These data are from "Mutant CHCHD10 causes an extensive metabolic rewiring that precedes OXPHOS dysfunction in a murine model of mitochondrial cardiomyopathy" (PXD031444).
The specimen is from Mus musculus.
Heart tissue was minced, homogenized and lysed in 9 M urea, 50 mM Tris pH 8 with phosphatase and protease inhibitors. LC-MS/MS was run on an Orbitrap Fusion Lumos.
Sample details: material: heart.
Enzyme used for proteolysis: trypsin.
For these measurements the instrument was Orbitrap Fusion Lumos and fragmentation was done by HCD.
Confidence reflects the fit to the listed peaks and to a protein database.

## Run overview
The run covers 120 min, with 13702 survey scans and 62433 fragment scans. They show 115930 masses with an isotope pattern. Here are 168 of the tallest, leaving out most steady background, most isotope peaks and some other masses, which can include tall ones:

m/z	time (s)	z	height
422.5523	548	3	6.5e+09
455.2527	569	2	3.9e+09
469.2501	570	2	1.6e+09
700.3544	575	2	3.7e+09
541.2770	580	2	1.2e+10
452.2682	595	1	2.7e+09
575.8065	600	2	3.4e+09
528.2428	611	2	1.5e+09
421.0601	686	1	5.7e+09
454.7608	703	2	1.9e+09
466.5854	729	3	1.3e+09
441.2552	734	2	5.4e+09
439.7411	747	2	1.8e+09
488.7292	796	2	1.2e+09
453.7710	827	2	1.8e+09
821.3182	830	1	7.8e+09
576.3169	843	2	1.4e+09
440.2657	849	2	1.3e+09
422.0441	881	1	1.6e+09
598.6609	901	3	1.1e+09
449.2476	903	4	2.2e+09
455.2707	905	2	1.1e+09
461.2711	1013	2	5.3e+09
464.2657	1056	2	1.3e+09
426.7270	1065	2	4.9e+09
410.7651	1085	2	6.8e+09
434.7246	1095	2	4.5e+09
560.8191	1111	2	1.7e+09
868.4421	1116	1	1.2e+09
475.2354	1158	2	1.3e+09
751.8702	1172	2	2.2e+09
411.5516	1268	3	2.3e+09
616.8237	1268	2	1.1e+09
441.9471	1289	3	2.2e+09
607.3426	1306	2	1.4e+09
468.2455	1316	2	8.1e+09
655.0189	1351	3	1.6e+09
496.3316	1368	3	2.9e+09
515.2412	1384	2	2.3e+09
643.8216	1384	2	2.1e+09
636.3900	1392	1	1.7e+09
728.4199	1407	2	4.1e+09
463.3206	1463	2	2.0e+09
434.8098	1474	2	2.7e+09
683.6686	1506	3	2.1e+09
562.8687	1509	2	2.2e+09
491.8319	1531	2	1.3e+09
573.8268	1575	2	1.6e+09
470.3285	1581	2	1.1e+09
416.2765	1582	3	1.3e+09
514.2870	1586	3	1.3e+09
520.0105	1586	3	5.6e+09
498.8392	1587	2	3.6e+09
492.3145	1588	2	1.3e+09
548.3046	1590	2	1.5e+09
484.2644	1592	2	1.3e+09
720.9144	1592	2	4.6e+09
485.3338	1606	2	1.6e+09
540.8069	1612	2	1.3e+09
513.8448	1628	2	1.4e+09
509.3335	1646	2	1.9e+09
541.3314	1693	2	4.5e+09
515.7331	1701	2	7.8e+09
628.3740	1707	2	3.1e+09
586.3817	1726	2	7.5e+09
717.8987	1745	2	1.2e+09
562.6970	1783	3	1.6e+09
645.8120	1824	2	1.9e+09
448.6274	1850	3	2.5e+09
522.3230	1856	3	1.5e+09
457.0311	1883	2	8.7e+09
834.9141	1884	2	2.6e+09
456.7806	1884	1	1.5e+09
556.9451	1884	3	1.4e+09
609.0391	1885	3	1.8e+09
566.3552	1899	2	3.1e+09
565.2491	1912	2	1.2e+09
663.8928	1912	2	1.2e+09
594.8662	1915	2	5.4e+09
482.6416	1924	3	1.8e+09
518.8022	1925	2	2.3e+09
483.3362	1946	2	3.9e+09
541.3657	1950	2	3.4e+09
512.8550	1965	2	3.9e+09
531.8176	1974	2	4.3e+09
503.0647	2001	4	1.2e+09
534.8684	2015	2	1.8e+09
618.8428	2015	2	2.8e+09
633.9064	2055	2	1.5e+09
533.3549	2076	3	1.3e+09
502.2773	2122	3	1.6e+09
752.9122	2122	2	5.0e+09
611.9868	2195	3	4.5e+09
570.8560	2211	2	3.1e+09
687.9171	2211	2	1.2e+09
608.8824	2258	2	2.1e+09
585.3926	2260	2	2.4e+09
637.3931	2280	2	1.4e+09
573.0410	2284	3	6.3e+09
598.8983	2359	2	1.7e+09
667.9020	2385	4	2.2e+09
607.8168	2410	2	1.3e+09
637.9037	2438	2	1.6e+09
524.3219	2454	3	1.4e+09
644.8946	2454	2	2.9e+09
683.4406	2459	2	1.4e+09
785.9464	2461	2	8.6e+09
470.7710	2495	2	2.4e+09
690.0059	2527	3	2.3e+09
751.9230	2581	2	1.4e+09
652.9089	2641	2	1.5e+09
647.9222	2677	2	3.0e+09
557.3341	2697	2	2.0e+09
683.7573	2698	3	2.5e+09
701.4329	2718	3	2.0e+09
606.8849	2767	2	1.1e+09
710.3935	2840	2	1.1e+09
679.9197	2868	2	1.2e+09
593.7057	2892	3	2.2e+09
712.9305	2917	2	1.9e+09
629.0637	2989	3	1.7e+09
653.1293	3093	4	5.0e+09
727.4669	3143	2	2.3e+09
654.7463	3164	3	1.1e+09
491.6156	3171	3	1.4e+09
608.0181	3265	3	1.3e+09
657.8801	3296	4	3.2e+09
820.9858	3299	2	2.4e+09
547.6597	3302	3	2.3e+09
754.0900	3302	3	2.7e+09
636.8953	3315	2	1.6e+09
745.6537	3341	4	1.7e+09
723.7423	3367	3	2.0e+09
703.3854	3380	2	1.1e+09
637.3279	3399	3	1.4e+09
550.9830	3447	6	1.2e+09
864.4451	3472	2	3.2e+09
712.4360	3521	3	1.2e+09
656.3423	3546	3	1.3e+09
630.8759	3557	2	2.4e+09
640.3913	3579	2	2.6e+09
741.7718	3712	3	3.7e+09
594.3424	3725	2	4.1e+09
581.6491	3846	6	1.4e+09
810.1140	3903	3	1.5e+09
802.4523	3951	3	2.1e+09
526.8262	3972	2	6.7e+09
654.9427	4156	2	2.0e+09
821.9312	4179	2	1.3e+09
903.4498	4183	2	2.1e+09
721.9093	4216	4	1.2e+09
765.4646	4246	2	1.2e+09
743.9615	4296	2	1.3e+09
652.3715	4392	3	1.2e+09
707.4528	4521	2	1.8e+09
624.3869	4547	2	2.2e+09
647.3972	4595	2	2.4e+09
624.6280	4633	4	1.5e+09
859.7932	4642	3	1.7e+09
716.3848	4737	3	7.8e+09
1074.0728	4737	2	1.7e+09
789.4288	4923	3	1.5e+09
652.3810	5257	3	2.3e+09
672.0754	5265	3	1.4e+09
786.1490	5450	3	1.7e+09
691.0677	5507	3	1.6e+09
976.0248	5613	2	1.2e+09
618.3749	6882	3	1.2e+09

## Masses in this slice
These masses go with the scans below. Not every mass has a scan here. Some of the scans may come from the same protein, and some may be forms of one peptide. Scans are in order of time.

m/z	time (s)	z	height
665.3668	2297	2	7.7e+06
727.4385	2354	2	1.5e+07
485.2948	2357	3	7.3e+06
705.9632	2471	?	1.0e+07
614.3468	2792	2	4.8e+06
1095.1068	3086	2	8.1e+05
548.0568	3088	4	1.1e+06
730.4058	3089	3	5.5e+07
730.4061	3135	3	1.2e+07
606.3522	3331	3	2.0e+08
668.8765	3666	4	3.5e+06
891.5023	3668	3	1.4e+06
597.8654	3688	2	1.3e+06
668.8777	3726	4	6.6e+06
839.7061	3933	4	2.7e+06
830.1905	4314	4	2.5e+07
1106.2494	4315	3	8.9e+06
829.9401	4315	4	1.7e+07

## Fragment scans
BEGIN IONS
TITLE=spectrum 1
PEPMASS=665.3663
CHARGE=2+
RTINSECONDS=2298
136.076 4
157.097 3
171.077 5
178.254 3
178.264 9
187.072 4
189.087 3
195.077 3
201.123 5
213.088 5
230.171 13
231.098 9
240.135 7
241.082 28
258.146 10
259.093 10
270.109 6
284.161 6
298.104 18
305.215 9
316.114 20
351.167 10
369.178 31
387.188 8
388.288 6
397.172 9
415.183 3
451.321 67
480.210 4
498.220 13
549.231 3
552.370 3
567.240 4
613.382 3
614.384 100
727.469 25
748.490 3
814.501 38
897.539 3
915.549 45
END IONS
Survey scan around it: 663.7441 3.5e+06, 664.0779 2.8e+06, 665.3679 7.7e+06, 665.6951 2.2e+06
Assigned peaks: imm(Y) 136.076; internal GV 157.097; internal TS-H2O 171.077; internal EG 187.072; internal TS 189.087; internal VT 201.123; a2 231.098; internal GVT-H2O 240.135; b2-H2O 241.082; internal GVT 258.146; b2 259.093; b3-H2O 298.104; intact tag 305.215; b3 316.114; a4 387.188; b4-H2O 397.172; b4 415.183; y1 451.321; b5-H2O 498.220; y2 614.384; y3 727.469; y4 814.501; y5-H2O 897.539; y5 915.549
Best hit: EEGVTSLYK[TMTpro]
Conf.: 99%

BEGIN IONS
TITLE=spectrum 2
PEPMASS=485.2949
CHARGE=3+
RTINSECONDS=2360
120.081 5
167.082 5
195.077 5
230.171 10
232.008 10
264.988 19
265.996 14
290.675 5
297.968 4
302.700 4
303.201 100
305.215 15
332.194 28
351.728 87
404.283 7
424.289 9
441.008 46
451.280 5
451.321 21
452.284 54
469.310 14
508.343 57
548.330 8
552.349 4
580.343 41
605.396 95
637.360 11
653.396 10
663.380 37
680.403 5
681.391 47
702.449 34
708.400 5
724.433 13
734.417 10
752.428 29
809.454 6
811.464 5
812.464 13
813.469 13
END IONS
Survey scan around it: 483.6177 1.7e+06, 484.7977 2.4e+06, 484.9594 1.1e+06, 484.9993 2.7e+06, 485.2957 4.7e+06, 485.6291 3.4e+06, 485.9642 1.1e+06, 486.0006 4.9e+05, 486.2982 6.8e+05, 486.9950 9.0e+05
Assigned peaks: imm(F) 120.081; y3²⁺ 303.201; intact tag 305.215; y4²⁺ 351.728; a1 424.289; y1 451.321; b1 452.284; y2 508.343; a2 552.349; b2 580.343; y3 605.396; a3 653.396; b3-H2O 663.380; b3 681.391; y4 702.449; a4 724.433; b4-H2O 734.417; b4 752.428
Best hit: [TMTpro]-FQTAPPGK[TMTpro]
Conf.: 99%

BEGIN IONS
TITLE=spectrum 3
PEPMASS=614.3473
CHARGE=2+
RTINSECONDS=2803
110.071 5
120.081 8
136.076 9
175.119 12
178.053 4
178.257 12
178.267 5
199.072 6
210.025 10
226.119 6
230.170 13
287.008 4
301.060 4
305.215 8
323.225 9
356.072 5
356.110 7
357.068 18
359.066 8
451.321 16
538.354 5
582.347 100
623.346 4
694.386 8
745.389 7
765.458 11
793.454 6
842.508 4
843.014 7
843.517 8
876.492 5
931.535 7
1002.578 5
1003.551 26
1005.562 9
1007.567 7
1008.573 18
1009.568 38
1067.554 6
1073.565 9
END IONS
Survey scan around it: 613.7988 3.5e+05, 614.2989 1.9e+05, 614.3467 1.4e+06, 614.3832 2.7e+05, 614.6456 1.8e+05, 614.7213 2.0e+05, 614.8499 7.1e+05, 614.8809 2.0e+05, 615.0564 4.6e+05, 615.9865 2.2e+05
Assigned peaks: imm(F) 120.081; y1 175.119; intact tag 305.215; prec-CH4SO²⁺ 582.347; b3 623.346; b4 694.386; a5 765.458; b5 793.454; b6-CH4SO 876.492
Best hit: [TMTpro]-GFNAVM[Oxidation]IR
Conf.: 90%

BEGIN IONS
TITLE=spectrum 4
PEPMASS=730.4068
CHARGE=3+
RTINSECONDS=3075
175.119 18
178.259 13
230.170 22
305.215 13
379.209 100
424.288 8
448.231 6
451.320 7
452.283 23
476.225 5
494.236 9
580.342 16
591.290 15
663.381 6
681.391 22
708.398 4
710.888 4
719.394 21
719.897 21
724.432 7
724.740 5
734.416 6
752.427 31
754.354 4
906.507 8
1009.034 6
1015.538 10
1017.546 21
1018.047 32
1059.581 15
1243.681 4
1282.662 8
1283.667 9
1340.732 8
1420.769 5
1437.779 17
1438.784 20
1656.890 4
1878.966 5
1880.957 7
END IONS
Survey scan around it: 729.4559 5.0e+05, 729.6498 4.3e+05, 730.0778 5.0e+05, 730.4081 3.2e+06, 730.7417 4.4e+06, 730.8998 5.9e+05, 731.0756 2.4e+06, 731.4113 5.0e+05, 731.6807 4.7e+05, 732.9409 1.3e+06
Against scan 2, the neutral mass is about 735.34 Da heavier. Shared peaks include that scan's b1, b2, b3 and b4. Shifted by that mass, divided by the ion's charge: scan 2's y2 to 1243.681 (y8 here), y3 to 1340.732 (y9 here), y4 to 1437.779 (y10 here), y4²⁺ to 719.394 (y10²⁺ here).
Assigned peaks: y1 175.119; intact tag 305.215; y3 379.209; a1 424.288; b1 452.283; y4-H2O 476.225; y4 494.236; b2 580.342; y5 591.290; b3-H2O 663.381; b3 681.391; y10-NH3²⁺ 710.888; y10²⁺ 719.394; y10²⁺ M+1 719.897; a4 724.432; b4-H2O 734.416; b4 752.427; y6 754.354; y8 1243.681; y9 1340.732; y10-NH3 1420.769; y10 1437.779; y10 M+1 1438.784
Best hit: [TMTpro]-FQTAPPGK[TMTpro]YPN[Deamidated]GFR
Conf.: 99%

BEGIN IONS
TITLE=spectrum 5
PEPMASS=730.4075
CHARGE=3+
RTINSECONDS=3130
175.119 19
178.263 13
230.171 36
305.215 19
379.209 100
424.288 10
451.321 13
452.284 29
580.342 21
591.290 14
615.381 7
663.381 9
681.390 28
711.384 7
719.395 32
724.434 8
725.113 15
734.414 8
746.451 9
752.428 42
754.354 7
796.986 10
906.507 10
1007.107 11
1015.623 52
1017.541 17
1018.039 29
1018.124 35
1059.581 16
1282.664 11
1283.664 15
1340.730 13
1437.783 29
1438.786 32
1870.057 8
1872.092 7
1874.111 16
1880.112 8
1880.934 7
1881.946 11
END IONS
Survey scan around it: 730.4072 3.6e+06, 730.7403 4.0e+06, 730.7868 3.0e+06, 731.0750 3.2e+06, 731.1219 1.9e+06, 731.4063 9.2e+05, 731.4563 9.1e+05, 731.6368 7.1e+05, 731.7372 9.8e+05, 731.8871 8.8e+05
The same precursor as scan 4. The peaks in common include that scan's b4, y1, y3, y5, y6, y9, y10 and y10²⁺.
Assigned peaks: y1 175.119; intact tag 305.215; y3 379.209; a1 424.288; b1 452.284; b2 580.342; y5 591.290; b3-H2O 663.381; b3 681.390; y10²⁺ 719.395; a4 724.434; b4-H2O 734.414; b4 752.428; y6 754.354; y9 1340.730; y10 1437.783; y10 M+1 1438.786
Best hit: [TMTpro]-FQTAPPGK[TMTpro]YPN[Deamidated]GFR
Conf.: 99%

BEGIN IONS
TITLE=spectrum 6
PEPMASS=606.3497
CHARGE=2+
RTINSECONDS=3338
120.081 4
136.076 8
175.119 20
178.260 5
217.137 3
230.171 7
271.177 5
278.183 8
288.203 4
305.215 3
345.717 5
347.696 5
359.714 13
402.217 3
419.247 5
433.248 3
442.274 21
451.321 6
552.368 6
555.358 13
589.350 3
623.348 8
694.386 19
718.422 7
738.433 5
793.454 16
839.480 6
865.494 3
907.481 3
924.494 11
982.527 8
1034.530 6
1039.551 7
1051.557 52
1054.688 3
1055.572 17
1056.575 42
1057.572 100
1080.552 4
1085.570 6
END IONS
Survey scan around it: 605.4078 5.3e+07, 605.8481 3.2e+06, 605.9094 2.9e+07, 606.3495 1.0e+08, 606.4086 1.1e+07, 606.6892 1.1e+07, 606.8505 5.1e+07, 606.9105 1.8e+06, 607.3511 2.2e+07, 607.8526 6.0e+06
Compared with scan 3, this peptide measures about 16.00 Da lighter. Shared peaks include scan 3's b3, b4, b5 and y1.
Assigned peaks: imm(F) 120.081; y1 175.119; y2-NH3 271.177; y2 288.203; intact tag 305.215; y3-NH3 402.217; y3 419.247; y5 589.350; b3 623.348; b4 694.386; b5 793.454; b6 924.494
Best hit: [TMTpro]-GFNAVMIR
Conf.: 99%
Probable second peptide in the scan: [TMTpro]-HIYFITGETK[TMTpro]/3 at m/z 606.36, with y1 451.321; y2 552.368; b2 555.358; b3 718.422; y4 738.433; y5 839.480; b4 865.494

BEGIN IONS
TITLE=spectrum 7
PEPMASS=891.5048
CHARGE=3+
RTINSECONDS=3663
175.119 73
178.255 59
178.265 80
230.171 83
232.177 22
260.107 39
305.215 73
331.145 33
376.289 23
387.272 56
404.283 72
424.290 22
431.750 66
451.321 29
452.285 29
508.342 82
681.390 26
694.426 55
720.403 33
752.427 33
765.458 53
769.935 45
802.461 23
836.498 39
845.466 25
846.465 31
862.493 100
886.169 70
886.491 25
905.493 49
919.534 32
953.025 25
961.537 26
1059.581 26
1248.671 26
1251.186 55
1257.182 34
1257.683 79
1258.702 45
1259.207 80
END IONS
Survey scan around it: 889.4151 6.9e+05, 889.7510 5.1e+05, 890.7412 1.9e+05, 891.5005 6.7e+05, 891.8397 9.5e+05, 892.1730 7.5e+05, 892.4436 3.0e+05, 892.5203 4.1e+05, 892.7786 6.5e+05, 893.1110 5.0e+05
Relative to scan 5, the neutral mass is about 483.29 Da heavier. Recurring here: that scan's b1, b3, b4 and y1. Shifted by that mass: that scan's y3 to 862.493 (y7 here).
Assigned peaks: y1 175.119; intact tag 305.215; y3 387.272; a1 424.290; y7²⁺ 431.750; b1 452.285; b3 681.390; b4 752.427; y7-NH3 845.466; y7 862.493
Best hit: [TMTpro]-FQTAPPGK[TMTpro]YPN[Deamidated]GFRDVLR
Conf.: 80%

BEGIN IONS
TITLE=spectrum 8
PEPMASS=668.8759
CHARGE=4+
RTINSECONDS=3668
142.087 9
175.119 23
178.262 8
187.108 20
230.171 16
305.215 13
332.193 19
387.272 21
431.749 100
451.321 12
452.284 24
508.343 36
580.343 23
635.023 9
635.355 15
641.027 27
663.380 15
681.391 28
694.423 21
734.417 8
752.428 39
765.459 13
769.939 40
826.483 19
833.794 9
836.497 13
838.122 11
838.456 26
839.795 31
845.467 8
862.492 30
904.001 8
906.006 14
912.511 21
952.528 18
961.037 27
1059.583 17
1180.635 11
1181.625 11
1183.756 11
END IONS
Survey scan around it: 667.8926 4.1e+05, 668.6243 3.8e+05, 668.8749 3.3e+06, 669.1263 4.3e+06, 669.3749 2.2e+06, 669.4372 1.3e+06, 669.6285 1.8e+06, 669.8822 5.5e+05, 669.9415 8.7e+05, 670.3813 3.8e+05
Compared with scan 5, this peptide measures about 483.27 Da heavier. Shared peaks include scan 5's b1, b2, b3, b4 and y1. Shifted by that mass, divided by the ion's charge: that scan's y3 to 862.492 (y7 here), y10²⁺ to 961.037 (y14²⁺ here).
Assigned peaks: y1 175.119; intact tag 305.215; y3 387.272; y7²⁺ 431.749; b1 452.284; b2 580.343; y14³⁺ 641.027; b3-H2O 663.380; b3 681.391; b4-H2O 734.417; b4 752.428; y7-NH3 845.467; y7 862.492; y13-NH3²⁺ 904.001; b11²⁺ 906.006; y13²⁺ 912.511; y14-NH3²⁺ 952.528; y14²⁺ 961.037
Best hit: [TMTpro]-FQTAPPGK[TMTpro]YPN[Deamidated]GFRDVLR
Conf.: 90%

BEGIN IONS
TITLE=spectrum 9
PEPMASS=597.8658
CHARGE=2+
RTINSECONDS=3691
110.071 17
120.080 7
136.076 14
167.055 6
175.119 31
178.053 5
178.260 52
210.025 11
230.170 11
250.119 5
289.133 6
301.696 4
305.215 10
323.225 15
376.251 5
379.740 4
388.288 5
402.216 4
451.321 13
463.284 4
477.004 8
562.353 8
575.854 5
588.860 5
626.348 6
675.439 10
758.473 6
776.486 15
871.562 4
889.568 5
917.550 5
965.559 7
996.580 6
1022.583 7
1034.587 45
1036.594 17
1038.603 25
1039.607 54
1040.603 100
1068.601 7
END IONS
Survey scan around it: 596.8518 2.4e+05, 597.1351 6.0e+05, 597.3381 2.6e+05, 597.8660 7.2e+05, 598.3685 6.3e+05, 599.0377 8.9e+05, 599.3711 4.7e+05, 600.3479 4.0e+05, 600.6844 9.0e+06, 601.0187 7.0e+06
Assigned peaks: y1 175.119; y2-NH3 289.133; intact tag 305.215; y3-NH3 402.216; b2 463.284; b3 562.353; prec-H2O²⁺ 588.860; b4 675.439; b5-H2O 758.473; b5 776.486; b6-H2O 871.562; b6 889.568
Best hit: [TMTpro]-GTVLTLMR
Conf.: 99%

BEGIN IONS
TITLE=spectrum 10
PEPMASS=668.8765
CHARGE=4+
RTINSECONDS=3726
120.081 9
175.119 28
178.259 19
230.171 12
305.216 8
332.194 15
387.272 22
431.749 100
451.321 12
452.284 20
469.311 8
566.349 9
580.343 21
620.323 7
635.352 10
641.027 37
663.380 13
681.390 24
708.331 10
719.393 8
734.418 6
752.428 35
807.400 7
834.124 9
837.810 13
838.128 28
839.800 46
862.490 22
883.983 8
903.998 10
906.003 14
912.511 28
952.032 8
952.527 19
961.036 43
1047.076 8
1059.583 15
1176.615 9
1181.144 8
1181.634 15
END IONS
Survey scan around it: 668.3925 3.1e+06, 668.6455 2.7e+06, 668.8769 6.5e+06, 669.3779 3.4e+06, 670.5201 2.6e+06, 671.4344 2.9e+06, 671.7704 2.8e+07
Same precursor as scan 8. Recurring here: scan 8's b11²⁺, y1, y3, y7, y7²⁺, y13²⁺, y14²⁺ and y14³⁺.
Assigned peaks: imm(F) 120.081; y1 175.119; intact tag 305.216; y3 387.272; y7²⁺ 431.749; b1 452.284; b2 580.343; y14³⁺ 641.027; b3-H2O 663.380; b3 681.390; b4-H2O 734.418; b4 752.428; y7 862.490; y13-NH3²⁺ 903.998; b11²⁺ 906.003; y13²⁺ 912.511; y14-H2O²⁺ 952.032; y14-NH3²⁺ 952.527; y14²⁺ 961.036; y16²⁺ 1047.076
Best hit: [TMTpro]-FQTAPPGK[TMTpro]YPN[Deamidated]GFRDVLR
Conf.: 90%

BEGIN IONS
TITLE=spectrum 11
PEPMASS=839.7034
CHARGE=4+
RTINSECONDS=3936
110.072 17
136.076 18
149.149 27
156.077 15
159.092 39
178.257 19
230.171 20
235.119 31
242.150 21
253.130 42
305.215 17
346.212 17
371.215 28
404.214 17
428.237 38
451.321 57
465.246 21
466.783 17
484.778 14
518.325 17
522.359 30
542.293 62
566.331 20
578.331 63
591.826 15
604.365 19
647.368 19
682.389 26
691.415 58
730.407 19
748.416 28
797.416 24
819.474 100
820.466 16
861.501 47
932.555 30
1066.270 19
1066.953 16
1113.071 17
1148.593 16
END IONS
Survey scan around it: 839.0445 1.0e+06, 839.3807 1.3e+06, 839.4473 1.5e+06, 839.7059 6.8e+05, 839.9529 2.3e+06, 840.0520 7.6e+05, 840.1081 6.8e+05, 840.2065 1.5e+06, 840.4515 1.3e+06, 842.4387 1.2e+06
Assigned peaks: imm(Y) 136.076; internal LQ 242.150; intact tag 305.215; y1 451.321; b1 465.246; y2 522.359; b2 578.331; y3 682.389; b3 691.415; y4 797.416; b4 819.474; b5 932.555; y15²⁺ 1113.071; y16²⁺ 1148.593
Best hit: [TMTpro]-C[Carbamidomethyl]LLQIQASSGENK[TMTpro]YSGTLDC[Carbamidomethyl]AK[TMTpro]
Conf.: 99%

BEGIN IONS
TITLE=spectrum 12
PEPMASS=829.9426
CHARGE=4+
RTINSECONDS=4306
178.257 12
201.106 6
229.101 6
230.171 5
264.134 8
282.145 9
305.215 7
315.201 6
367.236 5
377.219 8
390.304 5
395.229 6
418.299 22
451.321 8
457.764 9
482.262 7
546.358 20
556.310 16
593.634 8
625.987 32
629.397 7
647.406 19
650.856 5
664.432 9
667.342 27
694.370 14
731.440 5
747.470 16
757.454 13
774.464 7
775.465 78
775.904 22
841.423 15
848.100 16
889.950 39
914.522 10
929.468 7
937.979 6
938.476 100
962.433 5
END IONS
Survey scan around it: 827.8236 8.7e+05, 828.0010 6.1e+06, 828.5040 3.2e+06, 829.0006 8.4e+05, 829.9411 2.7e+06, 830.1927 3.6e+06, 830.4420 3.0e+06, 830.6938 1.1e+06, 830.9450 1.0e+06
Assigned peaks: internal PM-CO 201.106; internal PM 229.101; internal PPS-H2O 264.134; internal PPS 282.145; intact tag 305.215; a1 390.304; internal PPSL 395.229; b1 418.299; y1 451.321; y4²⁺ 457.764; internal PPSLS 482.262; b2 546.358; y12³⁺ 593.634; y13³⁺ 625.987; b3-H2O 629.397; b3 647.406; y8²⁺ 650.856; y9²⁺ 694.370; a4 747.470; b4-H2O 757.454; b4 775.465; y10²⁺ 775.904; y11²⁺ 841.423; y20³⁺ 848.100; y12²⁺ 889.950; y4 914.522; y13-H2O²⁺ 929.468; y13²⁺ 938.476
Best hit: [TMTpro]-LQTQPPSLSGQPPMYSGTLDC[Carbamidomethyl]FRK[TMTpro]
Conf.: 99%

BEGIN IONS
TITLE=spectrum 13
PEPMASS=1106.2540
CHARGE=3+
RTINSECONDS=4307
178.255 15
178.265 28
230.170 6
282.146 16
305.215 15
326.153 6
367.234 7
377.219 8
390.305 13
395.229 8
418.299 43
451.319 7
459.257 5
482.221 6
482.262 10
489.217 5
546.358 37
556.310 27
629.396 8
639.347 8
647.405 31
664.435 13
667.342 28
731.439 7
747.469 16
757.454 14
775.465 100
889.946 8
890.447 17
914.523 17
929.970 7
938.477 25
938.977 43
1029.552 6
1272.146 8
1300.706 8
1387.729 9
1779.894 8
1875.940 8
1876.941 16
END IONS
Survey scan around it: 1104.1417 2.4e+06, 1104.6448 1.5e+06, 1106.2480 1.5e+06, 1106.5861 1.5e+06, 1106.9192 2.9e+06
The same neutral mass as scan 12, in a different charge state and at about the same time. Shared peaks include scan 12's b1, b2, b3, b4, y1, y4, y12²⁺ and y13²⁺.
Assigned peaks: internal PPS 282.146; intact tag 305.215; internal PPM 326.153; a1 390.305; internal PPSL 395.229; b1 418.299; y1 451.319; internal PPSLS 482.262; internal PPMY 489.217; b2 546.358; b3-H2O 629.396; b3 647.405; a4 747.469; b4-H2O 757.454; b4 775.465; y12²⁺ 889.946; y4 914.523; y13-NH3²⁺ 929.970; y13²⁺ 938.477; y13²⁺ M+1 938.977; y5 1029.552; y8 1300.706; y9 1387.729; y13 1875.940; y13 M+1 1876.941
Best hit: [TMTpro]-LQTQPPSLSGQPPMYSGTLDC[Carbamidomethyl]FRK[TMTpro]
Conf.: 90%

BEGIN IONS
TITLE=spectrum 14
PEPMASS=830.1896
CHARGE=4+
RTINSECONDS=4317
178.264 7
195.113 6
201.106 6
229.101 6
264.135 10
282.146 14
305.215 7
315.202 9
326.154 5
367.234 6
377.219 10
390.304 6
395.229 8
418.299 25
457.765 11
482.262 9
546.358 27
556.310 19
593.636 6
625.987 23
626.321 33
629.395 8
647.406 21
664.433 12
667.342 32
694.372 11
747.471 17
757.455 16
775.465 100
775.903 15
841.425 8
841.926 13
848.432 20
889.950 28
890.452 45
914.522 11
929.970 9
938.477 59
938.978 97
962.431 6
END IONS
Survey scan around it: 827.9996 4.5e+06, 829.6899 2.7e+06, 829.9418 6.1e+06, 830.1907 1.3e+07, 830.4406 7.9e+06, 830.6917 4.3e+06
Assigned peaks: internal PP 195.113; internal PM-CO 201.106; internal PM 229.101; internal PPS-H2O 264.135; internal PPS 282.146; intact tag 305.215; internal PPM 326.154; a1 390.304; internal PPSL 395.229; b1 418.299; y4²⁺ 457.765; internal PPSLS 482.262; b2 546.358; y12³⁺ 593.636; y13³⁺ 625.987; y13³⁺ M+1 626.321; b3-H2O 629.395; b3 647.406; y9²⁺ 694.372; a4 747.471; b4-H2O 757.455; b4 775.465; y10²⁺ 775.903; y11²⁺ 841.425; y11²⁺ M+1 841.926; y12²⁺ 889.950; y12²⁺ M+1 890.452; y4 914.522; y13-NH3²⁺ 929.970; y13²⁺ 938.477; y13²⁺ M+1 938.978
Best hit: [TMTpro]-LQTQPPSLSGQPPMYSGTLDC[Carbamidomethyl]FRK[TMTpro] with an M+1 precursor
Conf.: 85%

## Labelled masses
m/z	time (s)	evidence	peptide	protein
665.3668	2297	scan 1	EEGVTSLYK[TMTpro]	Slc25a20
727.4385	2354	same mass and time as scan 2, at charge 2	[TMTpro]-FQTAPPGK[TMTpro]	Slc25a20
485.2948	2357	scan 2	[TMTpro]-FQTAPPGK[TMTpro]	Slc25a20
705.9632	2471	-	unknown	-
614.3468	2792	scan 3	[TMTpro]-GFNAVM[Oxidation]IR	Slc25a20
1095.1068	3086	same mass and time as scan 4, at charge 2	[TMTpro]-FQTAPPGK[TMTpro]YPN[Deamidated]GFR	Slc25a20
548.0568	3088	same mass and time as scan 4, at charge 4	[TMTpro]-FQTAPPGK[TMTpro]YPN[Deamidated]GFR	Slc25a20
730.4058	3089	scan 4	[TMTpro]-FQTAPPGK[TMTpro]YPN[Deamidated]GFR	Slc25a20
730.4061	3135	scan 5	[TMTpro]-FQTAPPGK[TMTpro]YPN[Deamidated]GFR	Slc25a20
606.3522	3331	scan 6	[TMTpro]-GFNAVMIR	Slc25a20
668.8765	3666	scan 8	[TMTpro]-FQTAPPGK[TMTpro]YPN[Deamidated]GFRDVLR	Slc25a20
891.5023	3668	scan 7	[TMTpro]-FQTAPPGK[TMTpro]YPN[Deamidated]GFRDVLR (uncertain)	Slc25a20, if the peptide is right
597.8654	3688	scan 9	[TMTpro]-GTVLTLMR	Slc25a20
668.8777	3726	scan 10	[TMTpro]-FQTAPPGK[TMTpro]YPN[Deamidated]GFRDVLR	Slc25a20
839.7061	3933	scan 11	[TMTpro]-C[Carbamidomethyl]LLQIQASSGENK[TMTpro]YSGTLDC[Carbamidomethyl]AK[TMTpro]	Slc25a20
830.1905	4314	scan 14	[TMTpro]-LQTQPPSLSGQPPMYSGTLDC[Carbamidomethyl]FRK[TMTpro] with an M+1 precursor	Slc25a20
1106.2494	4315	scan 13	[TMTpro]-LQTQPPSLSGQPPMYSGTLDC[Carbamidomethyl]FRK[TMTpro]	Slc25a20
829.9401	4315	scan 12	[TMTpro]-LQTQPPSLSGQPPMYSGTLDC[Carbamidomethyl]FRK[TMTpro]	Slc25a20

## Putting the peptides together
- Scans 1, 2, 3, 4, 5, 6, 8, 9, 10, 11, 12, 13 and 14: 8 peptides of Mitochondrial carnitine/acylcarnitine carrier protein (Slc25a20, Q9Z2Z6). These scans cover residues 38-61, 136-157, 171-178, 237-254 and 259-275 of its 301 residues. Scan 7 may belong here too.